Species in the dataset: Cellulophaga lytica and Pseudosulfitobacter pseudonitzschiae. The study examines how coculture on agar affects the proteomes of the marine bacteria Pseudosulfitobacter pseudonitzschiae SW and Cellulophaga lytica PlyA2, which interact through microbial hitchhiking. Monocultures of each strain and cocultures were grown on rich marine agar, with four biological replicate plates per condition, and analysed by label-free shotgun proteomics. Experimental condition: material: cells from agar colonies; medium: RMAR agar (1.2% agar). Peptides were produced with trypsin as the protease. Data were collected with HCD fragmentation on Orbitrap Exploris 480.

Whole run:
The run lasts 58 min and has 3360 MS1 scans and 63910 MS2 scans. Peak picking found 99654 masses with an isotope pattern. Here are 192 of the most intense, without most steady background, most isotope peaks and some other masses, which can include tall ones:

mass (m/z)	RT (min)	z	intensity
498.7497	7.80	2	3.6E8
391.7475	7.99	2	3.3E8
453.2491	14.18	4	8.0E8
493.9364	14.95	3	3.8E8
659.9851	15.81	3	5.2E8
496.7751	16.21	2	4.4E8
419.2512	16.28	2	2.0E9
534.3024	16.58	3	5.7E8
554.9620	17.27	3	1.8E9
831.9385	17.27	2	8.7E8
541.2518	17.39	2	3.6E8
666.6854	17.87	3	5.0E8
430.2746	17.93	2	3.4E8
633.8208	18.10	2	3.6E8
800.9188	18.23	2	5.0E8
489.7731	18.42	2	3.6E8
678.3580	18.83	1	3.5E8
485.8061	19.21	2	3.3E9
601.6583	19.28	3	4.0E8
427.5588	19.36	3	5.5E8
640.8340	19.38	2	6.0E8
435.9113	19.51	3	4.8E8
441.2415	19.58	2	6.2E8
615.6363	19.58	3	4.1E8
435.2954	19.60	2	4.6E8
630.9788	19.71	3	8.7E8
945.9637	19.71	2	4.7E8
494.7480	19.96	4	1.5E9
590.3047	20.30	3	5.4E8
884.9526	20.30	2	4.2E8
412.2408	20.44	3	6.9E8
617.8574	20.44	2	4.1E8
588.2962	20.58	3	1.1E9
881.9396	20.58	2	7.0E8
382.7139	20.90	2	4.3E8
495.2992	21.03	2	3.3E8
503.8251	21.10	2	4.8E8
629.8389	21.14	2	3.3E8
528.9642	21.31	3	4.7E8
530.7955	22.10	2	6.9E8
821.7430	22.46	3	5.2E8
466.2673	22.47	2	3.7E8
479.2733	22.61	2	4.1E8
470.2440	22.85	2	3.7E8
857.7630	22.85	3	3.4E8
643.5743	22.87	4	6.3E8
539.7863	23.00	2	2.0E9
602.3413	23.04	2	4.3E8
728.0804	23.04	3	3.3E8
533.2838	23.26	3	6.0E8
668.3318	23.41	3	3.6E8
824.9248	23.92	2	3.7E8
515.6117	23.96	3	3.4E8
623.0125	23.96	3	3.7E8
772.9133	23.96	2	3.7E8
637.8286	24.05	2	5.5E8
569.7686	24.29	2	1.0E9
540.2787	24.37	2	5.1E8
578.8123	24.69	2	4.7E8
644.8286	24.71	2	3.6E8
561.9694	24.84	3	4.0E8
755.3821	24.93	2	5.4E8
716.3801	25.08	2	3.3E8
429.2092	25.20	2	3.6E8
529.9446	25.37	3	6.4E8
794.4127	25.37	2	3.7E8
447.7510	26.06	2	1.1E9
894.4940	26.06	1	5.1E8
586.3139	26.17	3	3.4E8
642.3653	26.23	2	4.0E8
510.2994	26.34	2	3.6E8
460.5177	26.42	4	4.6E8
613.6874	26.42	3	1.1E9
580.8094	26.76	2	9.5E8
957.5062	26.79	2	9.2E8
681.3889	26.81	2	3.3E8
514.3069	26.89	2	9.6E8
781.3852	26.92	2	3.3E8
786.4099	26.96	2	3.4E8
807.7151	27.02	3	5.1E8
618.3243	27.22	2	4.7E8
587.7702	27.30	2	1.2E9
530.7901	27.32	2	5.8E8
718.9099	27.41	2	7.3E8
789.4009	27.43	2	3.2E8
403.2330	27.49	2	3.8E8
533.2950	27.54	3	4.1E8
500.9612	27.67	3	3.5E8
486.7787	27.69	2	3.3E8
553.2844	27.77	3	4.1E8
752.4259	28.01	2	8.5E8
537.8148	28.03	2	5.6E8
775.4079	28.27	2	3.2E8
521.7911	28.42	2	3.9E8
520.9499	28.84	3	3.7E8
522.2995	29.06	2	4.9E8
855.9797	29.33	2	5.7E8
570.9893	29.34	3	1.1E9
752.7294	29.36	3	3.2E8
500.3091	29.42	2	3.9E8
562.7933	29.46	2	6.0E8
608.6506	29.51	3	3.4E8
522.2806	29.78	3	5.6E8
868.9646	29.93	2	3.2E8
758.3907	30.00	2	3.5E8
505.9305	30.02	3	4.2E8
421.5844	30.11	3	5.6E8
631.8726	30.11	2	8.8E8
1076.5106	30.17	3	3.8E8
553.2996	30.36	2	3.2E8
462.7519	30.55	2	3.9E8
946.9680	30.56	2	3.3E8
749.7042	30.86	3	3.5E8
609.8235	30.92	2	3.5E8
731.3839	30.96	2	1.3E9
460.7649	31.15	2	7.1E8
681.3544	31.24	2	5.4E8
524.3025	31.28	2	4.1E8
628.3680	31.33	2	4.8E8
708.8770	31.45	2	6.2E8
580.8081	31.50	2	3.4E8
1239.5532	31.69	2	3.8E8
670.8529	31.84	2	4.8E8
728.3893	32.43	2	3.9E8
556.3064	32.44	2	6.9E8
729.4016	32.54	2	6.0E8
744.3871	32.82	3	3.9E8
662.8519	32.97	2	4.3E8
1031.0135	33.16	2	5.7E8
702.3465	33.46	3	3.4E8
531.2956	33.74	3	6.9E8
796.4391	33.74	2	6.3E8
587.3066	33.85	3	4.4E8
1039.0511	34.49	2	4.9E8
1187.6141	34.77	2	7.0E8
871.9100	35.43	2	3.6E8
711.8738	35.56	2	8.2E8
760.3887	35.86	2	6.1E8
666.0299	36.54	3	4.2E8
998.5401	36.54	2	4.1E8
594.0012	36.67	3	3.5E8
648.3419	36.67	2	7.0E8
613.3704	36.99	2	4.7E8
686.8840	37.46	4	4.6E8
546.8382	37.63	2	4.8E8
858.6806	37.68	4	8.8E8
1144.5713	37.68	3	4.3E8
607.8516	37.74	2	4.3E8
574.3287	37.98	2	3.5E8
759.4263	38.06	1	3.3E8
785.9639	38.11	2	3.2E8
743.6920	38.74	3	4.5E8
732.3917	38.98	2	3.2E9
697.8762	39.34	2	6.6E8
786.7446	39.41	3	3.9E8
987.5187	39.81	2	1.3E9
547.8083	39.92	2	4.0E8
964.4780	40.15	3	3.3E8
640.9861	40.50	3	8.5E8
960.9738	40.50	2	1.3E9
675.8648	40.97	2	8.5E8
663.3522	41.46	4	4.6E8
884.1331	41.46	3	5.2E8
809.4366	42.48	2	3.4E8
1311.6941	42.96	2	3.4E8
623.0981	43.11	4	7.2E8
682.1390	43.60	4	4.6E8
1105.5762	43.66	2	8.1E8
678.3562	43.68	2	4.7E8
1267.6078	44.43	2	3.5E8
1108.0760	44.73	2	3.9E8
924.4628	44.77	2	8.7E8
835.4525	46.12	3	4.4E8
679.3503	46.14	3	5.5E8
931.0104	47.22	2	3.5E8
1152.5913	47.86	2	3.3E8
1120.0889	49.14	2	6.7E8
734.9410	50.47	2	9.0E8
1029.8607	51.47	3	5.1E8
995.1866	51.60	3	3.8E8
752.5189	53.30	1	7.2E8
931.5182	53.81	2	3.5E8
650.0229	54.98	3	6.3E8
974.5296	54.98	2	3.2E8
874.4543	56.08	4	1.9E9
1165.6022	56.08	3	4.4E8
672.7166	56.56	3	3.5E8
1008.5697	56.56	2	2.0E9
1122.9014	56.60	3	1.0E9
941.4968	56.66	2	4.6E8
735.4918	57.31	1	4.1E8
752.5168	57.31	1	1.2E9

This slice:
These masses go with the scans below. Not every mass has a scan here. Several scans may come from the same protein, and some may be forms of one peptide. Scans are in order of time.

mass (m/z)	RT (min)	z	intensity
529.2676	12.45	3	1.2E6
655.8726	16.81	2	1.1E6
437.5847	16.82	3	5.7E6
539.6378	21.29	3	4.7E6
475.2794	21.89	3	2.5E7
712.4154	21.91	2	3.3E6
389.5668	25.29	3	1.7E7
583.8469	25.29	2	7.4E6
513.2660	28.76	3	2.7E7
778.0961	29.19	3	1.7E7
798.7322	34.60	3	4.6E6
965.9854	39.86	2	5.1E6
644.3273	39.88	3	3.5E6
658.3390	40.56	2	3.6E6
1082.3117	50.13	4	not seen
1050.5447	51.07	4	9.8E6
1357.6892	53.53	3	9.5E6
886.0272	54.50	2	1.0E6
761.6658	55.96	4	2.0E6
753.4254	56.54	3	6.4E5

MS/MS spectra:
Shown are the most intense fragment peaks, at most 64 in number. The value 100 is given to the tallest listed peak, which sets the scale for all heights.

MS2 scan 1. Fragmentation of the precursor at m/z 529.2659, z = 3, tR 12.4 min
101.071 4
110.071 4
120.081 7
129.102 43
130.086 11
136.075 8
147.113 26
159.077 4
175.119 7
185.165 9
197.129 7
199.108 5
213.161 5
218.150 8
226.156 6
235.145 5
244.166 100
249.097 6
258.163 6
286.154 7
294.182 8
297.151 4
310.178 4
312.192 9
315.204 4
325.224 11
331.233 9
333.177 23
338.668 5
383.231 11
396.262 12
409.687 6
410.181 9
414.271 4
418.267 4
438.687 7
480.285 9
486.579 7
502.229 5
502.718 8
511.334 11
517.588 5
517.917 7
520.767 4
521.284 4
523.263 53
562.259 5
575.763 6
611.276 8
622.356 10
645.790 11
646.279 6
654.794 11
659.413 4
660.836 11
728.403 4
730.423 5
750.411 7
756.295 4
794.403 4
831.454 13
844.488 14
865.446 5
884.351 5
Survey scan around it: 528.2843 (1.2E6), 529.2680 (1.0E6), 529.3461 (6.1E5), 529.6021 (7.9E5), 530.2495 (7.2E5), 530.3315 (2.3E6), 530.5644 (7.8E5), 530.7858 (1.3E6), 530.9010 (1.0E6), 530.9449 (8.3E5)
Possible identities:
- QHNRGQDGAGFASIK: almost certain, 99%
From: Amidophosphoribosyltransferase (Celly_1248, F0RGP7)
Peaks accounted for:
101.071 4 a_1
110.071 4 immonium H
120.081 7 immonium F
129.102 43 y_1-H2O
130.086 11 y_1-NH3
136.075 8 n/a
147.113 26 y_1
159.077 4 n/a
175.119 7 n/a
185.165 9 n/a
197.129 7 n/a
199.108 5 n/a
213.161 5 n/a
218.150 8 n/a
226.156 6 n/a
235.145 5 n/a
244.166 100 n/a
249.097 6 b_2-NH3
258.163 6 n/a
286.154 7 n/a
294.182 8 n/a
297.151 4 b_5++
310.178 4 n/a
312.192 9 n/a
315.204 4 n/a
325.224 11 n/a
331.233 9 n/a
333.177 23 n/a
338.668 5 n/a
383.231 11 n/a
396.262 12 n/a
409.687 6 b_7-H2O++
410.181 9 b_7-NH3++
414.271 4 n/a
418.267 4 y_4
438.687 7 b_8-NH3++
480.285 9 n/a
486.579 7 y_14+++
502.229 5 b_10-H2O++
502.718 8 b_10-NH3++
511.334 11 n/a
517.588 5 n/a
517.917 7 n/a
520.767 4 n/a
521.284 4 n/a
523.263 53 parent-H2O+++
562.259 5 n/a
575.763 6 b_11-H2O++
611.276 8 b_12-H2O++
622.356 10 y_6
645.790 11 n/a
646.279 6 n/a
654.794 11 b_13-H2O++
659.413 4 n/a
660.836 11 y_13++
728.403 4 n/a
730.423 5 n/a
750.411 7 y_8
756.295 4 n/a
794.403 4 n/a
831.454 13 n/a
844.488 14 n/a
865.446 5 y_9
884.351 5 n/a

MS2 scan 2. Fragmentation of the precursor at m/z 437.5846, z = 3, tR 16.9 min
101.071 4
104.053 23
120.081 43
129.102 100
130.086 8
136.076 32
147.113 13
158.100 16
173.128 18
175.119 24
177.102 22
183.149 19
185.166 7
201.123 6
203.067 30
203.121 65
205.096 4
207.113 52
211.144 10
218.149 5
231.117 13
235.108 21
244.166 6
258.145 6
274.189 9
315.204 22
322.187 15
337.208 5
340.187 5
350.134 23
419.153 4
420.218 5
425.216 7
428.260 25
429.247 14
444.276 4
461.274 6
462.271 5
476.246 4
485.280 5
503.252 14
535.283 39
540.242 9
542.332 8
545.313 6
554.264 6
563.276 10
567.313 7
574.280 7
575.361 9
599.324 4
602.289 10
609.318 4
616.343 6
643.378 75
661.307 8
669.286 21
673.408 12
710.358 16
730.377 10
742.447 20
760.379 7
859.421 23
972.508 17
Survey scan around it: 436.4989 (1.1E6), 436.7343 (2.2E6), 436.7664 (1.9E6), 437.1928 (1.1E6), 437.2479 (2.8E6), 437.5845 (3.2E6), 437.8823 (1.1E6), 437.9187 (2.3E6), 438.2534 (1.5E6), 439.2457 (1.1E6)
Possible identities:
- LKPLEYYKEK: almost certain, 99%
From: Amidophosphoribosyltransferase (Celly_1248, F0RGP7)
Peaks accounted for:
101.071 4 n/a
104.053 23 n/a
120.081 43 n/a
129.102 100 y_1-H2O
130.086 8 y_1-NH3
136.076 32 immonium Y
147.113 13 y_1
158.100 16 n/a
173.128 18 n/a
175.119 24 n/a
177.102 22 n/a
183.149 19 n/a
185.166 7 n/a
201.123 6 n/a
203.067 30 n/a
203.121 65 n/a
205.096 4 n/a
207.113 52 n/a
211.144 10 n/a
218.149 5 b_4-NH3++
231.117 13 n/a
235.108 21 n/a
244.166 6 n/a
258.145 6 y_2-H2O
274.189 9 n/a
315.204 22 n/a
322.187 15 n/a
337.208 5 n/a
340.187 5 n/a
350.134 23 n/a
419.153 4 n/a
420.218 5 n/a
425.216 7 n/a
428.260 25 n/a
429.247 14 n/a
444.276 4 n/a
461.274 6 n/a
462.271 5 n/a
476.246 4 n/a
485.280 5 n/a
503.252 14 n/a
535.283 39 y_8++
540.242 9 n/a
542.332 8 n/a
545.313 6 n/a
554.264 6 n/a
563.276 10 n/a
567.313 7 y_4
574.280 7 n/a
575.361 9 n/a
599.324 4 y_9++
602.289 10 n/a
609.318 4 n/a
616.343 6 n/a
643.378 75 n/a
661.307 8 n/a
669.286 21 n/a
673.408 12 n/a
710.358 16 n/a
730.377 10 y_5
742.447 20 n/a
760.379 7 n/a
859.421 23 y_6
972.508 17 y_7

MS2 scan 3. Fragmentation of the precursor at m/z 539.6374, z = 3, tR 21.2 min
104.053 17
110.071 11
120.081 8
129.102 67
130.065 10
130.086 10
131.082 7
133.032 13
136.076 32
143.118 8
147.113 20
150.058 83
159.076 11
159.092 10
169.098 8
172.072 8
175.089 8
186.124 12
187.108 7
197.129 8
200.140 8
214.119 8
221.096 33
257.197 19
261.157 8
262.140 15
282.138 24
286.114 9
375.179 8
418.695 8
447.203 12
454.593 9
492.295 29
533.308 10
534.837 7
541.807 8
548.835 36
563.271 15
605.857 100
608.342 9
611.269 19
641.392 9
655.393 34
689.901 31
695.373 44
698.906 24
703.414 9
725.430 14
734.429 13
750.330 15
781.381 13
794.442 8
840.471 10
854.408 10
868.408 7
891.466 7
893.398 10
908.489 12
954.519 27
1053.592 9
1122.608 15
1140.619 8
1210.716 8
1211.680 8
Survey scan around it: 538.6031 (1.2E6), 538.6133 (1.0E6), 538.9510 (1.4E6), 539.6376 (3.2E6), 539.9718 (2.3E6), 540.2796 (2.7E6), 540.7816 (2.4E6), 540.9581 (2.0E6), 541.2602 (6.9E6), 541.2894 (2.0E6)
Possible identities: unknown

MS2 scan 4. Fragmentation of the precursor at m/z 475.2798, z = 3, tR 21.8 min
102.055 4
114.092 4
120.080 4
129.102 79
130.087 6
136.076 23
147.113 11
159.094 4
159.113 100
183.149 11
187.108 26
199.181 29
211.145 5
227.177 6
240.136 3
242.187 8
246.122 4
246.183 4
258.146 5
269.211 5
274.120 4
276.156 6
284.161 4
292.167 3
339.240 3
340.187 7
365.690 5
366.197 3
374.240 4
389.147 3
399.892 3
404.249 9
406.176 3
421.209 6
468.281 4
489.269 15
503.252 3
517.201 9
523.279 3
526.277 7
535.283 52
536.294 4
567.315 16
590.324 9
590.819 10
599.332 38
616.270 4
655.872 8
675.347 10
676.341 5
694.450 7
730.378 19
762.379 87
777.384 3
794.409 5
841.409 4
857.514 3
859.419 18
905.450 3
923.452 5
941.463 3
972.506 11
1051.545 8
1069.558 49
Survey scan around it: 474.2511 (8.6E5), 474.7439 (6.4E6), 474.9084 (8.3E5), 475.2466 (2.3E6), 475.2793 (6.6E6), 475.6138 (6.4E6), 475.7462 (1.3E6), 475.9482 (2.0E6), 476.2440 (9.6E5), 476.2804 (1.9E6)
Against scan 2, the neutral mass is about 113.09 Da heavier. The peaks in common include that scan's y_1, y_4, y_5, y_6, y_7, y_8++ and y_9++.
Possible identities:
- LLKPLEYYKEK: almost certain, 99%
From: Amidophosphoribosyltransferase (Celly_1248, F0RGP7)
Peaks accounted for:
102.055 4 immonium E
114.092 4 n/a
120.080 4 n/a
129.102 79 y_1-H2O
130.087 6 y_1-NH3
136.076 23 immonium Y
147.113 11 y_1
159.094 4 n/a
159.113 100 n/a
183.149 11 int PL-CO
187.108 26 n/a
199.181 29 a_2
211.145 5 int PL
227.177 6 b_2
240.136 3 n/a
242.187 8 int LK
246.122 4 n/a
246.183 4 n/a
258.146 5 y_2-H2O
269.211 5 n/a
274.120 4 n/a
276.156 6 y_2
284.161 4 y_4++
292.167 3 int YK
339.240 3 int LKP
340.187 7 int PLE
365.690 5 y_5++
366.197 3 n/a
374.240 4 n/a
389.147 3 n/a
399.892 3 y_9+++
404.249 9 y_3
406.176 3 n/a
421.209 6 y_6-H2O++
468.281 4 int KPLE
489.269 15 n/a
503.252 3 int PLEY
517.201 9 n/a
523.279 3 n/a
526.277 7 y_8-H2O++
535.283 52 y_8++
536.294 4 n/a
567.315 16 y_4
590.324 9 y_9-H2O++
590.819 10 y_9-NH3++
599.332 38 y_9++
616.270 4 n/a
655.872 8 y_10++
675.347 10 n/a
676.341 5 n/a
694.450 7 b_6
730.378 19 y_5
762.379 87 n/a
777.384 3 n/a
794.409 5 int PLEYYK
841.409 4 y_6-H2O
857.514 3 b_7
859.419 18 y_6
905.450 3 n/a
923.452 5 n/a
941.463 3 n/a
972.506 11 y_7
1051.545 8 y_8-H2O
1069.558 49 y_8

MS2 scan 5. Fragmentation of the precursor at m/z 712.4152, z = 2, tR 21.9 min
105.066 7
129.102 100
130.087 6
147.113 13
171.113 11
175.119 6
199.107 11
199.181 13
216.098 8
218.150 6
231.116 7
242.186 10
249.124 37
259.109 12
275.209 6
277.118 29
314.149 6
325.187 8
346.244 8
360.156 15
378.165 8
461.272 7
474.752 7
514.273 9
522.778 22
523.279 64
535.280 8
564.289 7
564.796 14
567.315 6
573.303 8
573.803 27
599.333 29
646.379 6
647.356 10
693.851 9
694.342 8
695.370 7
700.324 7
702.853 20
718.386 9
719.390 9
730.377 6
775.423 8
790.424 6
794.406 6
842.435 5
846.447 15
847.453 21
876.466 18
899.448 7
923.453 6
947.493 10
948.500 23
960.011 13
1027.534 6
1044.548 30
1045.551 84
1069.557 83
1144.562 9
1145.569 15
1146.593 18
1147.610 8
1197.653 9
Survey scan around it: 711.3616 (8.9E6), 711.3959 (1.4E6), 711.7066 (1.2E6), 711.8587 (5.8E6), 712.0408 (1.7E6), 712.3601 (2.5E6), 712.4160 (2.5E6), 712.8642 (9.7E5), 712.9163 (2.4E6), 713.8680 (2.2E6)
The same neutral mass as scan 4, in a different charge state and at about the same time. Shared peaks include scan 4's y_1, y_4, y_5, y_8, y_8++ and y_9++.
Possible identities:
- LLKPLEYYKEK: almost certain, 98%
From: Amidophosphoribosyltransferase (Celly_1248, F0RGP7)
Peaks accounted for:
105.066 7 n/a
129.102 100 y_1-H2O
130.087 6 y_1-NH3
147.113 13 y_1
171.113 11 n/a
175.119 6 n/a
199.107 11 n/a
199.181 13 a_2
216.098 8 n/a
218.150 6 n/a
231.116 7 n/a
242.186 10 n/a
249.124 37 n/a
259.109 12 n/a
275.209 6 n/a
277.118 29 n/a
314.149 6 n/a
325.187 8 n/a
346.244 8 n/a
360.156 15 n/a
378.165 8 n/a
461.272 7 n/a
474.752 7 n/a
514.273 9 n/a
522.778 22 n/a
523.279 64 n/a
535.280 8 y_8++
564.289 7 n/a
564.796 14 n/a
567.315 6 y_4
573.303 8 n/a
573.803 27 n/a
599.333 29 y_9++
646.379 6 n/a
647.356 10 y_10-NH3++
693.851 9 n/a
694.342 8 n/a
695.370 7 n/a
700.324 7 n/a
702.853 20 n/a
718.386 9 n/a
719.390 9 n/a
730.377 6 y_5
775.423 8 n/a
790.424 6 n/a
794.406 6 n/a
842.435 5 n/a
846.447 15 n/a
847.453 21 n/a
876.466 18 n/a
899.448 7 n/a
923.453 6 n/a
947.493 10 n/a
948.500 23 n/a
960.011 13 n/a
1027.534 6 n/a
1044.548 30 n/a
1045.551 84 n/a
1069.557 83 y_8
1144.562 9 n/a
1145.569 15 n/a
1146.593 18 n/a
1147.610 8 n/a
1197.653 9 y_9
Likely interfering peptide: EFTPTGAAWDKAK, 2+, precursor 711.36. Ions: 218.150: y_2; 277.118: b_2; 346.244: y_3; 378.165: b_3; 461.272: y_4; 718.386: y_6; 846.447: y_8; 947.493: y_9; 1044.548: y_10

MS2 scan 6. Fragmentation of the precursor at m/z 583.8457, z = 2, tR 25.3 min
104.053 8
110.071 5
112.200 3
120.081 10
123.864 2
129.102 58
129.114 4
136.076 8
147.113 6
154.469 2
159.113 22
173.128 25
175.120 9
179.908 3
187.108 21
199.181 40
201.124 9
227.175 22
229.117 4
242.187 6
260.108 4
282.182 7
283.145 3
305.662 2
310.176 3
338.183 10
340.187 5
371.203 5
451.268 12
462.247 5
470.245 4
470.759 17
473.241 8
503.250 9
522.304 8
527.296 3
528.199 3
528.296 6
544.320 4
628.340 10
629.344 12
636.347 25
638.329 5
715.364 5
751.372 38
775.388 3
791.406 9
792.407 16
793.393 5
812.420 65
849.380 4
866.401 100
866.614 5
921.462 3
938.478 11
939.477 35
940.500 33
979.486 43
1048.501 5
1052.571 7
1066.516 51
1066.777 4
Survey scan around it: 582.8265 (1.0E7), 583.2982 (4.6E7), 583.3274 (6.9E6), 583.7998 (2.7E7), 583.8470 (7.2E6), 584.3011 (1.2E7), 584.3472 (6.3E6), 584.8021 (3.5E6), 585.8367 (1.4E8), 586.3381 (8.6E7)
Against scan 5, this peptide measures about 257.14 Da lighter. The peaks in common include scan 5's y_1. Moved by the same mass, divided by the ion's charge: that scan's y_4 to 310.176 (y_2 here), y_5 to 473.241 (y_3 here), y_8 to 812.420 (y_6 here), y_9 to 940.500 (y_7 here), y_9++ to 470.759 (y_7++ here).
Possible identities:
- LLKPLEYYK: almost certain, 99%
From: Amidophosphoribosyltransferase (Celly_1248, F0RGP7)
Peaks accounted for:
104.053 8 n/a
110.071 5 n/a
112.200 3 n/a
120.081 10 n/a
123.864 2 n/a
129.102 58 y_1-H2O
129.114 4 n/a
136.076 8 immonium Y
147.113 6 y_1
154.469 2 n/a
159.113 22 n/a
173.128 25 n/a
175.120 9 n/a
179.908 3 n/a
187.108 21 n/a
199.181 40 a_2
201.124 9 n/a
227.175 22 b_2
229.117 4 n/a
242.187 6 n/a
260.108 4 n/a
282.182 7 n/a
283.145 3 n/a
305.662 2 n/a
310.176 3 y_2
338.183 10 n/a
340.187 5 int PLE
371.203 5 n/a
451.268 12 n/a
462.247 5 y_7-NH3++
470.245 4 n/a
470.759 17 y_7++
473.241 8 y_3
503.250 9 int PLEY
522.304 8 n/a
527.296 3 y_8++
528.199 3 n/a
528.296 6 n/a
544.320 4 n/a
628.340 10 n/a
629.344 12 n/a
636.347 25 n/a
638.329 5 n/a
715.364 5 y_5
751.372 38 n/a
775.388 3 n/a
791.406 9 n/a
792.407 16 n/a
793.393 5 n/a
812.420 65 y_6
849.380 4 n/a
866.401 100 n/a
866.614 5 n/a
921.462 3 n/a
938.478 11 n/a
939.477 35 n/a
940.500 33 y_7
979.486 43 n/a
1048.501 5 n/a
1052.571 7 n/a
1066.516 51 n/a
1066.777 4 n/a
Likely interfering peptide: VSIDDNALYR, 2+, precursor 583.30. Ions: 175.120: y_1; 187.108: b_2; 338.183: y_2; 451.268: y_3; 522.304: y_4; 636.347: y_5; 751.372: y_6; 866.401: y_7; 979.486: y_8; 1066.516: y_9

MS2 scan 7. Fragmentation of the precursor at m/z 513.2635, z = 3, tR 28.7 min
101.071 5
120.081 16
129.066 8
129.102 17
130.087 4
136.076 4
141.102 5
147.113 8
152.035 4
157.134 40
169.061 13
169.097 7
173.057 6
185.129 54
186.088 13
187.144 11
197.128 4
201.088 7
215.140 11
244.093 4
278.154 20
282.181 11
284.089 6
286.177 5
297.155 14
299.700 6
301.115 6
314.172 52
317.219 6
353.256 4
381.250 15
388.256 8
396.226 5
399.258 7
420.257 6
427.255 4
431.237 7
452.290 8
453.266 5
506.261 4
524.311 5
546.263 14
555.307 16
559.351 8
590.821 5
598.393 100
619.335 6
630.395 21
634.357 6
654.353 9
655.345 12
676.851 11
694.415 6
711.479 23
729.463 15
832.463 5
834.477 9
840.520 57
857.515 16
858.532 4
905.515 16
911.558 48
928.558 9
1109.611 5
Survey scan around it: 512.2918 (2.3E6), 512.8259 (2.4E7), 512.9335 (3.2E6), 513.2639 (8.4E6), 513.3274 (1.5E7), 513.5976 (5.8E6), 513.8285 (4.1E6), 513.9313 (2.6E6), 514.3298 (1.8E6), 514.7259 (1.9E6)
Possible identities:
- GQDGAGFASIKLDMK: almost certain, 99%
From: Amidophosphoribosyltransferase (Celly_1248, F0RGP7)
Peaks accounted for:
101.071 5 immonium Q
120.081 16 immonium F
129.066 8 n/a
129.102 17 y_1-H2O
130.087 4 y_1-NH3
136.076 4 n/a
141.102 5 n/a
147.113 8 y_1
152.035 4 n/a
157.134 40 n/a
169.061 13 b_2-NH3
169.097 7 n/a
173.057 6 n/a
185.129 54 n/a
186.088 13 b_2
187.144 11 n/a
197.128 4 n/a
201.088 7 n/a
215.140 11 n/a
244.093 4 n/a
278.154 20 y_2
282.181 11 n/a
284.089 6 b_3-NH3
286.177 5 n/a
297.155 14 n/a
299.700 6 n/a
301.115 6 b_3
314.172 52 n/a
317.219 6 n/a
353.256 4 n/a
381.250 15 n/a
388.256 8 n/a
396.226 5 n/a
399.258 7 n/a
420.257 6 n/a
427.255 4 n/a
431.237 7 n/a
452.290 8 n/a
453.266 5 y_8++
506.261 4 y_4
524.311 5 n/a
546.263 14 n/a
555.307 16 y_10++
559.351 8 n/a
590.821 5 y_11++
598.393 100 n/a
619.335 6 y_12++
630.395 21 n/a
634.357 6 y_5
654.353 9 n/a
655.345 12 n/a
676.851 11 y_13++
694.415 6 n/a
711.479 23 n/a
729.463 15 n/a
832.463 5 n/a
834.477 9 y_7
840.520 57 n/a
857.515 16 n/a
858.532 4 n/a
905.515 16 y_8
911.558 48 n/a
928.558 9 n/a
1109.611 5 y_10

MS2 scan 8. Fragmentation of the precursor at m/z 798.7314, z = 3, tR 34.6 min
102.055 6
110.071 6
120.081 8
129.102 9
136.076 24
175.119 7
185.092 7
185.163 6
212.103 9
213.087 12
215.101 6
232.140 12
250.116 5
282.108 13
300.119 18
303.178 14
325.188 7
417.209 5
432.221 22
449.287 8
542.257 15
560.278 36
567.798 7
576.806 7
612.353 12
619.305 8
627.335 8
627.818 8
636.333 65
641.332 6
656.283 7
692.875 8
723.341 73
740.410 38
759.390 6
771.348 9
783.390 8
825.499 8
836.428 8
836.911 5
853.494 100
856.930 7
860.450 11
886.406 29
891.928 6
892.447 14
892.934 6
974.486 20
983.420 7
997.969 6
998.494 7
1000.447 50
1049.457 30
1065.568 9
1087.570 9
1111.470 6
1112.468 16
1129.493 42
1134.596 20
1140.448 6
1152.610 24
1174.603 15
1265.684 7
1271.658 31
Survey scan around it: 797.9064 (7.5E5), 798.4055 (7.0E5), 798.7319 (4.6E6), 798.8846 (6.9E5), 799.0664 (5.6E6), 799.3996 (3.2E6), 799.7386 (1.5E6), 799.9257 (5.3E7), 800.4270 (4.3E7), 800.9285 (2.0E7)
Possible identities:
- LVVHYQIPDSIENYYQEAGR: almost certain, 99%
From: ATP-dependent DNA helicase RecQ (Celly_3178, F0REI0)
Peaks accounted for:
102.055 6 immonium E
110.071 6 immonium H
120.081 8 n/a
129.102 9 n/a
136.076 24 immonium Y
175.119 7 y_1
185.092 7 int PD-CO
185.163 6 a_2
212.103 9 n/a
213.087 12 int PD
215.101 6 n/a
232.140 12 y_2
250.116 5 n/a
282.108 13 int PDS-H2O
300.119 18 int PDS
303.178 14 y_3
325.188 7 n/a
417.209 5 n/a
432.221 22 y_4
449.287 8 b_4
542.257 15 n/a
560.278 36 y_5
567.798 7 b_10-H2O++
576.806 7 b_10++
612.353 12 b_5
619.305 8 n/a
627.335 8 n/a
627.818 8 n/a
636.333 65 n/a
641.332 6 n/a
656.283 7 n/a
692.875 8 n/a
723.341 73 y_6
740.410 38 b_6
759.390 6 n/a
771.348 9 y_13++
783.390 8 n/a
825.499 8 a_7
836.428 8 b_14++
836.911 5 n/a
853.494 100 b_7
856.930 7 n/a
860.450 11 n/a
886.406 29 y_7
891.928 6 y_15++
892.447 14 n/a
892.934 6 n/a
974.486 20 n/a
983.420 7 y_8-NH3
997.969 6 n/a
998.494 7 n/a
1000.447 50 y_8
1049.457 30 n/a
1065.568 9 b_9
1087.570 9 n/a
1111.470 6 y_9-H2O
1112.468 16 y_9-NH3
1129.493 42 y_9
1134.596 20 b_10-H2O
1140.448 6 n/a
1152.610 24 b_10
1174.603 15 n/a
1265.684 7 b_11
1271.658 31 n/a

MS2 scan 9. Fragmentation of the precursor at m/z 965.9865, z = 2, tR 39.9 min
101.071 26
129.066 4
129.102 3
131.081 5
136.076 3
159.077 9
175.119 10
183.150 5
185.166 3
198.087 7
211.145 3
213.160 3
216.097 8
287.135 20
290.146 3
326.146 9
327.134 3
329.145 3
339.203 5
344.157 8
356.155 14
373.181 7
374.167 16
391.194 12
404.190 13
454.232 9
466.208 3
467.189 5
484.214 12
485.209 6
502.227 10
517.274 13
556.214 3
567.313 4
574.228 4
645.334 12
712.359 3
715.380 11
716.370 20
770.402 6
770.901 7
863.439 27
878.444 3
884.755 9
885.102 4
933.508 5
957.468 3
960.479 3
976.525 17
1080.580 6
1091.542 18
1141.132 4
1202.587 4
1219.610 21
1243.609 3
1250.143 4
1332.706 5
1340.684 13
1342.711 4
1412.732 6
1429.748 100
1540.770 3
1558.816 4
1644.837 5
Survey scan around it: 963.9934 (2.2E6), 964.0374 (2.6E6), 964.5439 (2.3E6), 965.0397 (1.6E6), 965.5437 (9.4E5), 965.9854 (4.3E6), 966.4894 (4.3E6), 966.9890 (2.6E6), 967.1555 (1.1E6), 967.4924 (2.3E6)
Possible identities:
- SAQSQPIQDIFAQINDR: almost certain, 99%
From: Amidophosphoribosyltransferase (Celly_1248, F0RGP7)
Peaks accounted for:
101.071 26 immonium Q
129.066 4 n/a
129.102 3 n/a
131.081 5 a_2
136.076 3 n/a
159.077 9 b_2
175.119 10 y_1
183.150 5 int PI-CO
185.166 3 n/a
198.087 7 int QS-H2O
211.145 3 int PI
213.160 3 n/a
216.097 8 int QS
287.135 20 b_3
290.146 3 y_2
326.146 9 int QSQ-H2O
327.134 3 n/a
329.145 3 n/a
339.203 5 int QPI
344.157 8 int QSQ
356.155 14 b_4-H2O
373.181 7 n/a
374.167 16 b_4
391.194 12 n/a
404.190 13 y_3
454.232 9 int PIQD
466.208 3 n/a
467.189 5 n/a
484.214 12 b_5-H2O
485.209 6 n/a
502.227 10 b_5
517.274 13 y_4
556.214 3 n/a
567.313 4 int PIQDI
574.228 4 n/a
645.334 12 y_5
712.359 3 b_7
715.380 11 y_12++
716.370 20 y_6
770.402 6 y_13-H2O++
770.901 7 y_13-H2O++ iso1
863.439 27 y_7
878.444 3 y_15-NH3++
884.755 9 n/a
885.102 4 n/a
933.508 5 n/a
957.468 3 parent-NH3++
960.479 3 n/a
976.525 17 y_8
1080.580 6 n/a
1091.542 18 y_9
1141.132 4 n/a
1202.587 4 y_10-NH3
1219.610 21 y_10
1243.609 3 n/a
1250.143 4 n/a
1332.706 5 n/a
1340.684 13 n/a
1342.711 4 n/a
1412.732 6 y_12-NH3
1429.748 100 y_12
1540.770 3 y_13-NH3
1558.816 4 n/a
1644.837 5 y_14

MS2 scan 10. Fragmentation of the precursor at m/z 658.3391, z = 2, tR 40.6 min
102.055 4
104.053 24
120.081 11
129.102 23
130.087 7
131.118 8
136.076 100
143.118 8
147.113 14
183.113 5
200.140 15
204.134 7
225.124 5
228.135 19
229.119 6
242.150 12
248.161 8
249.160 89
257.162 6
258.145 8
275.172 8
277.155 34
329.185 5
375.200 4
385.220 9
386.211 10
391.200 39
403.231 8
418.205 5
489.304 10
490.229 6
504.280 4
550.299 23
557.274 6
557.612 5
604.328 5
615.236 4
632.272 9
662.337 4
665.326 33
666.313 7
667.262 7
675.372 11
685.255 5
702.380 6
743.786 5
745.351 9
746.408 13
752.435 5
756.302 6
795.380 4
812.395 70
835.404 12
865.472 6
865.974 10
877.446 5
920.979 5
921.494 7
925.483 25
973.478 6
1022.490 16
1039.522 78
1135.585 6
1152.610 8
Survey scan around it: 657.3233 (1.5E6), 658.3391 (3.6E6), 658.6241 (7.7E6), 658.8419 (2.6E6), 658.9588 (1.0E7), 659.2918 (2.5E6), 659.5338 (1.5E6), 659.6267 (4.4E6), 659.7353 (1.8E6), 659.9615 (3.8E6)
Possible identities:
- YLNLFDFQQK: almost certain, 99%
From: Sulphate transporter (Celly_1100, F0RFI1)
Peaks accounted for:
102.055 4 n/a
104.053 24 n/a
120.081 11 immonium F
129.102 23 y_1-H2O
130.087 7 y_1-NH3
131.118 8 n/a
136.076 100 immonium Y
143.118 8 n/a
147.113 14 y_1
183.113 5 n/a
200.140 15 int LN-CO
204.134 7 n/a
225.124 5 n/a
228.135 19 int LN
229.119 6 n/a
242.150 12 n/a
248.161 8 n/a
249.160 89 a_2
257.162 6 y_2-H2O
258.145 8 y_2-NH3
275.172 8 y_2
277.155 34 b_2
329.185 5 n/a
375.200 4 int NLF
385.220 9 y_3-H2O
386.211 10 n/a
391.200 39 b_3
403.231 8 y_3
418.205 5 n/a
489.304 10 n/a
490.229 6 int NLFD
504.280 4 b_4
550.299 23 y_4
557.274 6 n/a
557.612 5 n/a
604.328 5 n/a
615.236 4 n/a
632.272 9 n/a
662.337 4 n/a
665.326 33 y_5
666.313 7 n/a
667.262 7 n/a
675.372 11 n/a
685.255 5 n/a
702.380 6 n/a
743.786 5 n/a
745.351 9 n/a
746.408 13 n/a
752.435 5 n/a
756.302 6 n/a
795.380 4 n/a
812.395 70 y_6
835.404 12 n/a
865.472 6 n/a
865.974 10 n/a
877.446 5 n/a
920.979 5 n/a
921.494 7 n/a
925.483 25 y_7
973.478 6 n/a
1022.490 16 y_8-NH3
1039.522 78 y_8
1135.585 6 y_9-NH3
1152.610 8 y_9

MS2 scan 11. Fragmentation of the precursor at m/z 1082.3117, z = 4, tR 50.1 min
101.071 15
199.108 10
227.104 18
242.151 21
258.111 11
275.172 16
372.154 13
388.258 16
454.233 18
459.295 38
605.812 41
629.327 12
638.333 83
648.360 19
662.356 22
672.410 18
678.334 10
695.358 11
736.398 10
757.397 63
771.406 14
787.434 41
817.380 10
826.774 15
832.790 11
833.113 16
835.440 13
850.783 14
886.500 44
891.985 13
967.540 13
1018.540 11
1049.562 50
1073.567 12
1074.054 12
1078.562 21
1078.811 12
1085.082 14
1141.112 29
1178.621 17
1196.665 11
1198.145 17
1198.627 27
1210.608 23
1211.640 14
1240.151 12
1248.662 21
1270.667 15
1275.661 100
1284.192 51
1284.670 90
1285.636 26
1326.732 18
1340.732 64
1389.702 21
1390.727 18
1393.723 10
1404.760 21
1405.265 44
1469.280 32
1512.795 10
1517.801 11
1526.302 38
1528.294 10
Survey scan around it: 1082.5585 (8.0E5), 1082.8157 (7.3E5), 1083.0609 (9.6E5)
Possible identities:
- VRSAQSQPIQDIFAQINDRINTALQENPEYVDNVALQK: almost certain, 99%
From: Amidophosphoribosyltransferase (Celly_1248, F0RGP7)
Peaks accounted for:
101.071 15 immonium Q
199.108 10 int PE-CO
227.104 18 int PE
242.151 21 int IQ
258.111 11 int QE
275.172 16 y_2
372.154 13 int QEN
388.258 16 y_3
454.233 18 int PIQD
459.295 38 y_4
605.812 41 b_11++
629.327 12 b_6
638.333 83 y_11++
648.360 19 n/a
662.356 22 b_12++
672.410 18 y_6
678.334 10 n/a
695.358 11 y_12++
736.398 10 n/a
757.397 63 b_7
771.406 14 b_14++
787.434 41 y_7
817.380 10 n/a
826.774 15 n/a
832.790 11 b_22+++
833.113 16 n/a
835.440 13 b_15++
850.783 14 n/a
886.500 44 y_8
891.985 13 b_16++
967.540 13 b_9
1018.540 11 n/a
1049.562 50 y_9
1073.567 12 n/a
1074.054 12 n/a
1078.562 21 b_10-NH3
1078.811 12 n/a
1085.082 14 n/a
1141.112 29 b_20++
1178.621 17 y_10
1196.665 11 n/a
1198.145 17 b_21++
1198.627 27 n/a
1210.608 23 b_11
1211.640 14 n/a
1240.151 12 b_22-NH3++
1248.662 21 b_22++
1270.667 15 n/a
1275.661 100 y_11
1284.192 51 b_23++
1284.670 90 n/a
1285.636 26 n/a
1326.732 18 n/a
1340.732 64 b_24++
1389.702 21 y_12
1390.727 18 n/a
1393.723 10 n/a
1404.760 21 b_25++
1405.265 44 b_25++ iso1
1469.280 32 b_26++
1512.795 10 n/a
1517.801 11 b_27-NH3++
1526.302 38 b_27++
1528.294 10 n/a

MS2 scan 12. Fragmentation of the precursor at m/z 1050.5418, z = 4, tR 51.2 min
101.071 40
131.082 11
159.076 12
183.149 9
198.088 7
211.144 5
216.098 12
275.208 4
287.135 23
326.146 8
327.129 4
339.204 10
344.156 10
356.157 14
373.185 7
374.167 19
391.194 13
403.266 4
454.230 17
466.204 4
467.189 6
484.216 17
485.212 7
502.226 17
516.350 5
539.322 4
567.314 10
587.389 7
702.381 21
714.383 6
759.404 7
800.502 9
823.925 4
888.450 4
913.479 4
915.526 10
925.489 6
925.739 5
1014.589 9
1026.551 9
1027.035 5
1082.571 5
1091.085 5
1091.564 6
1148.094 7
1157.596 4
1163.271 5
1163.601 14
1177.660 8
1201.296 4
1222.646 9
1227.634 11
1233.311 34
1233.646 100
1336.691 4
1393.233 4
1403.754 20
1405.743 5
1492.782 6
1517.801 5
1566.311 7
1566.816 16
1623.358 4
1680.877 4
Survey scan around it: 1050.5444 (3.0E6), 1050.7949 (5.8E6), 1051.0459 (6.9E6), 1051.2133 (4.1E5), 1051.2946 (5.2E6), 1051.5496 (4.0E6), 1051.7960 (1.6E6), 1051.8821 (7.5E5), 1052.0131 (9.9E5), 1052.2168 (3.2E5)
Against scan 9, the neutral mass is about 2268.18 Da heavier. Recurring here: that scan's b_2, b_3, b_4 and b_5.
Possible identities:
- SAQSQPIQDIFAQINDRINTALQENPEYVDNVALQKK: almost certain, 99%
From: Amidophosphoribosyltransferase (Celly_1248, F0RGP7)
Peaks accounted for:
101.071 40 immonium Q
131.082 11 a_2
159.076 12 b_2
183.149 9 int PI-CO
198.088 7 int QS-H2O
211.144 5 int PI
216.098 12 int QS
275.208 4 y_2
287.135 23 b_3
326.146 8 int QSQ-H2O
327.129 4 n/a
339.204 10 int QPI
344.156 10 int QSQ
356.157 14 b_4-H2O
373.185 7 n/a
374.167 19 b_4
391.194 13 n/a
403.266 4 y_3
454.230 17 int PIQD
466.204 4 n/a
467.189 6 n/a
484.216 17 b_5-H2O
485.212 7 n/a
502.226 17 b_5
516.350 5 y_4
539.322 4 n/a
567.314 10 int PIQDI
587.389 7 y_5
702.381 21 y_12++
714.383 6 int PIQDIF
759.404 7 y_13++
800.502 9 y_7
823.925 4 y_14++
888.450 4 n/a
913.479 4 n/a
915.526 10 y_8
925.489 6 n/a
925.739 5 n/a
1014.589 9 y_9
1026.551 9 n/a
1027.035 5 n/a
1082.571 5 n/a
1091.085 5 n/a
1091.564 6 n/a
1148.094 7 n/a
1157.596 4 n/a
1163.271 5 y_30+++
1163.601 14 y_30+++ iso1
1177.660 8 y_10
1201.296 4 n/a
1222.646 9 n/a
1227.634 11 n/a
1233.311 34 y_32+++
1233.646 100 y_32+++ iso1
1336.691 4 y_23++
1393.233 4 y_24++
1403.754 20 y_12
1405.743 5 n/a
1492.782 6 y_26++
1517.801 5 y_13
1566.311 7 y_27++
1566.816 16 y_27++ iso1
1623.358 4 n/a
1680.877 4 n/a

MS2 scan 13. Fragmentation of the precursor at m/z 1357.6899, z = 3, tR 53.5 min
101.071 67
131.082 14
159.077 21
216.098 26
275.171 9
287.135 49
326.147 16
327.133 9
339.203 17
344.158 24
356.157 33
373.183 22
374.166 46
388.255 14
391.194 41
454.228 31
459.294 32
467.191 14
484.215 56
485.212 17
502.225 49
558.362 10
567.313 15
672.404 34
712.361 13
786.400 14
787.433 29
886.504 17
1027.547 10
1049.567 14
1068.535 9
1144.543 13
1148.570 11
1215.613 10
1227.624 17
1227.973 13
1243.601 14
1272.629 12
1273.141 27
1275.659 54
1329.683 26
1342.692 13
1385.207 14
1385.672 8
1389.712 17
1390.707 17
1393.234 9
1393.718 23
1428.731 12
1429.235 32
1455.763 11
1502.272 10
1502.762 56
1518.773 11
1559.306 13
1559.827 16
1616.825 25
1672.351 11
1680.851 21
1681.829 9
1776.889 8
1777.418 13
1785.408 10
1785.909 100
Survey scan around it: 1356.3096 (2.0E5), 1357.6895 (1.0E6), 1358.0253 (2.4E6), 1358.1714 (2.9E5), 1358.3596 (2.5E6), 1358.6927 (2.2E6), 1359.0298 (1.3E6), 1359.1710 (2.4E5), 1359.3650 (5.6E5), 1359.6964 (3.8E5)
Relative to scan 12, the neutral mass is about 128.09 Da lighter. The peaks in common include that scan's b_2, b_3, b_4 and b_5. Shifted by that mass: scan 12's y_3 to 275.171 (y_2 here), y_4 to 388.255 (y_3 here), y_5 to 459.294 (y_4 here), y_7 to 672.404 (y_6 here), y_8 to 787.433 (y_7 here).
Possible identities:
- SAQSQPIQDIFAQINDRINTALQENPEYVDNVALQK: almost certain, 99%
From: Amidophosphoribosyltransferase (Celly_1248, F0RGP7)
Peaks accounted for:
101.071 67 immonium Q
131.082 14 a_2
159.077 21 b_2
216.098 26 int QS
275.171 9 y_2
287.135 49 b_3
326.147 16 int QSQ-H2O
327.133 9 n/a
339.203 17 int QPI
344.158 24 int QSQ
356.157 33 b_4-H2O
373.183 22 n/a
374.166 46 b_4
388.255 14 y_3
391.194 41 n/a
454.228 31 int PIQD
459.294 32 y_4
467.191 14 n/a
484.215 56 b_5-H2O
485.212 17 n/a
502.225 49 b_5
558.362 10 y_5
567.313 15 int PIQDI
672.404 34 y_6
712.361 13 b_7
786.400 14 n/a
787.433 29 y_7
886.504 17 y_8
1027.547 10 n/a
1049.567 14 y_9
1068.535 9 b_10
1144.543 13 n/a
1148.570 11 n/a
1215.613 10 b_11
1227.624 17 n/a
1227.973 13 n/a
1243.601 14 n/a
1272.629 12 y_22++
1273.141 27 y_22++ iso1
1275.659 54 y_11
1329.683 26 n/a
1342.692 13 n/a
1385.207 14 n/a
1385.672 8 n/a
1389.712 17 y_12
1390.707 17 y_12 iso1
1393.234 9 y_24++
1393.718 23 n/a
1428.731 12 y_25++
1429.235 32 y_25++ iso1
1455.763 11 n/a
1502.272 10 y_26++
1502.762 56 b_27-H2O++
1518.773 11 n/a
1559.306 13 n/a
1559.827 16 n/a
1616.825 25 n/a
1672.351 11 n/a
1680.851 21 n/a
1681.829 9 n/a
1776.889 8 y_31-NH3++
1777.418 13 n/a
1785.408 10 y_31++
1785.909 100 n/a

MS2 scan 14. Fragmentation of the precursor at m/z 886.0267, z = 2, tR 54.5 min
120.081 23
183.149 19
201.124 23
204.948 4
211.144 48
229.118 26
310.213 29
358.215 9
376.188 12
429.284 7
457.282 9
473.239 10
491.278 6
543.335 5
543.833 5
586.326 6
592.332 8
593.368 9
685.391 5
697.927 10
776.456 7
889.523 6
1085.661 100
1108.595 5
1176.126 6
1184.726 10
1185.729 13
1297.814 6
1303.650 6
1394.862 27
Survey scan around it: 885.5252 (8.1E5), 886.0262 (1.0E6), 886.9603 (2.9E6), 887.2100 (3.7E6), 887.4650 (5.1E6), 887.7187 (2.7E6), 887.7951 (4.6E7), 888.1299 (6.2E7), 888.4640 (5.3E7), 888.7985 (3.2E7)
Possible identities:
- DIFPIVPVIALTATATK isolated at M+1: almost certain, 99%
From: ATP-dependent DNA helicase RecQ (Celly_3178, F0REI0)
Peaks accounted for:
120.081 23 immonium F
183.149 19 int PI-CO
201.124 23 a_2
204.948 4 n/a
211.144 48 int PI
229.118 26 b_2
310.213 29 int PIV
358.215 9 int IFP
376.188 12 b_3
429.284 7 n/a
457.282 9 int FPIV
473.239 10 b_4
491.278 6 y_5
543.335 5 y_11++
543.833 5 y_11++ iso1
586.326 6 b_5
592.332 8 y_6
593.368 9 n/a
685.391 5 b_6
697.927 10 y_14++
776.456 7 y_8
889.523 6 y_9
1085.661 100 y_11
1108.595 5 n/a
1176.126 6 n/a
1184.726 10 y_12
1185.729 13 y_12 iso1
1297.814 6 y_13
1303.650 6 n/a
1394.862 27 y_14

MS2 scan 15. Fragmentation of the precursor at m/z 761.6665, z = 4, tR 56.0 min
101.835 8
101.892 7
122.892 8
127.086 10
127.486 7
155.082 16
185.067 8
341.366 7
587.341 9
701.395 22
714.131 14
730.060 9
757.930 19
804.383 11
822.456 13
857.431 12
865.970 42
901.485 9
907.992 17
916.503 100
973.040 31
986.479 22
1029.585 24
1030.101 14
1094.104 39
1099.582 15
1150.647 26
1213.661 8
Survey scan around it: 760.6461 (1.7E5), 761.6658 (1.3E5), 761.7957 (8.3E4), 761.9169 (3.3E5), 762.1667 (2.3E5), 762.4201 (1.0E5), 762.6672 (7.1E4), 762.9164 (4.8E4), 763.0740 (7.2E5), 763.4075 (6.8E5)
Possible identities:
- GPSTSNSILELITSEIIDKLKNNNLSSR: highly likely, 90%
From: ATP-dependent DNA helicase RecQ (Celly_3178, F0REI0)
Peaks accounted for:
101.835 8 n/a
101.892 7 n/a
122.892 8 n/a
127.086 10 a_2
127.486 7 n/a
155.082 16 b_2
185.067 8 n/a
341.366 7 n/a
587.341 9 y_10++
701.395 22 y_12++
714.131 14 n/a
730.060 9 n/a
757.930 19 y_13++
804.383 11 y_7
822.456 13 y_14++
857.431 12 b_9
865.970 42 y_15++
901.485 9 n/a
907.992 17 y_16-NH3++
916.503 100 y_16++
973.040 31 y_17++
986.479 22 b_10
1029.585 24 y_18++
1030.101 14 n/a
1094.104 39 y_19++
1099.582 15 b_11
1150.647 26 y_20++
1213.661 8 n/a

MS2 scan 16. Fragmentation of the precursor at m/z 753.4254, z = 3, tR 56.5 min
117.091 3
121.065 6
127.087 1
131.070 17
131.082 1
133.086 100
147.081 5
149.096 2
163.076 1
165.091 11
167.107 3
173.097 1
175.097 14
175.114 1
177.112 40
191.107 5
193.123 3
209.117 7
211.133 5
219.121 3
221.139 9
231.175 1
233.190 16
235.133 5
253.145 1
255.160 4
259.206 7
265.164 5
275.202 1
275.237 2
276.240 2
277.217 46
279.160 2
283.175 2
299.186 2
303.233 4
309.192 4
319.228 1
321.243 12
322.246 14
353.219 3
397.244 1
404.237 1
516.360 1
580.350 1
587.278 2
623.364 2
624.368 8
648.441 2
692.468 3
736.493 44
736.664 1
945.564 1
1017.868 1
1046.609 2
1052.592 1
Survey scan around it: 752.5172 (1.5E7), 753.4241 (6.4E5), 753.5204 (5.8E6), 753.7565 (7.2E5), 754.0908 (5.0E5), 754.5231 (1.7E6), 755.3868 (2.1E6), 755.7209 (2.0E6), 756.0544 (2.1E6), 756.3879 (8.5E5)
Possible identities:
- GPSTSNSILELITSEIIDKLK: about even, 60%
From: ATP-dependent DNA helicase RecQ (Celly_3178, F0REI0), if the peptide is right
Peaks accounted for:
117.091 3 n/a
121.065 6 n/a
127.087 1 a_2
131.070 17 n/a
131.082 1 n/a
133.086 100 n/a
147.081 5 n/a
149.096 2 n/a
163.076 1 n/a
165.091 11 n/a
167.107 3 n/a
173.097 1 n/a
175.097 14 n/a
175.114 1 n/a
177.112 40 n/a
191.107 5 n/a
193.123 3 n/a
209.117 7 n/a
211.133 5 n/a
219.121 3 n/a
221.139 9 n/a
231.175 1 n/a
233.190 16 n/a
235.133 5 n/a
253.145 1 n/a
255.160 4 n/a
259.206 7 n/a
265.164 5 n/a
275.202 1 n/a
275.237 2 n/a
276.240 2 n/a
277.217 46 n/a
279.160 2 n/a
283.175 2 n/a
299.186 2 n/a
303.233 4 n/a
309.192 4 n/a
319.228 1 n/a
321.243 12 n/a
322.246 14 n/a
353.219 3 n/a
397.244 1 n/a
404.237 1 n/a
516.360 1 n/a
580.350 1 y_10++
587.278 2 n/a
623.364 2 n/a
624.368 8 n/a
648.441 2 n/a
692.468 3 n/a
736.493 44 n/a
736.664 1 n/a
945.564 1 y_8
1017.868 1 n/a
1046.609 2 y_9
1052.592 1 y_19++

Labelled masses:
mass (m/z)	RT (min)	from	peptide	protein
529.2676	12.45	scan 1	QHNRGQDGAGFASIK	Amidophosphoribosyltransferase (F0RGP7)
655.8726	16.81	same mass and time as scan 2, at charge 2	LKPLEYYKEK	Amidophosphoribosyltransferase (F0RGP7)
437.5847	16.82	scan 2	LKPLEYYKEK	Amidophosphoribosyltransferase (F0RGP7)
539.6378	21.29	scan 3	unlabelled	-
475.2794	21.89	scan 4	LLKPLEYYKEK	Amidophosphoribosyltransferase (F0RGP7)
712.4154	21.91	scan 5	LLKPLEYYKEK	Amidophosphoribosyltransferase (F0RGP7)
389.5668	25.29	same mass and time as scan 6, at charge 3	LLKPLEYYK	Amidophosphoribosyltransferase (F0RGP7)
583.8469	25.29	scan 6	LLKPLEYYK	Amidophosphoribosyltransferase (F0RGP7)
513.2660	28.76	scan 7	GQDGAGFASIKLDMK	Amidophosphoribosyltransferase (F0RGP7)
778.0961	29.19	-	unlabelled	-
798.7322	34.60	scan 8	LVVHYQIPDSIENYYQEAGR	ATP-dependent DNA helicase RecQ (F0REI0)
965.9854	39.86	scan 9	SAQSQPIQDIFAQINDR	Amidophosphoribosyltransferase (F0RGP7)
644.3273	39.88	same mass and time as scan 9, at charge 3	SAQSQPIQDIFAQINDR	Amidophosphoribosyltransferase (F0RGP7)
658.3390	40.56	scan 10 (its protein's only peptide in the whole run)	YLNLFDFQQK	Sulphate transporter (F0RFI1) (rests on one peptide)
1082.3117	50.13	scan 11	VRSAQSQPIQDIFAQINDRINTALQENPEYVDNVALQK	Amidophosphoribosyltransferase (F0RGP7)
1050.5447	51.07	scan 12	SAQSQPIQDIFAQINDRINTALQENPEYVDNVALQKK	Amidophosphoribosyltransferase (F0RGP7)
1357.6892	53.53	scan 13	SAQSQPIQDIFAQINDRINTALQENPEYVDNVALQK	Amidophosphoribosyltransferase (F0RGP7)
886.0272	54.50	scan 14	DIFPIVPVIALTATATK isolated at M+1	ATP-dependent DNA helicase RecQ (F0REI0)
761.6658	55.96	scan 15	GPSTSNSILELITSEIIDKLKNNNLSSR	ATP-dependent DNA helicase RecQ (F0REI0)
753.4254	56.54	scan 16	GPSTSNSILELITSEIIDKLK (uncertain)	ATP-dependent DNA helicase RecQ (F0REI0), if the peptide is right

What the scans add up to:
- Scans 1, 2, 4, 5, 6, 7, 9, 11, 12 and 13: 9 peptides of Amidophosphoribosyltransferase (Celly_1248, F0RGP7). These scans cover residues 16-26, 44-62 and 71-109 of its 632 residues.
- Scans 8, 14 and 15: 3 peptides of ATP-dependent DNA helicase RecQ (Celly_3178, F0REI0). These scans cover residues 162-178, 298-317 and 568-595 of its 632 residues. Scan 16 may belong here too.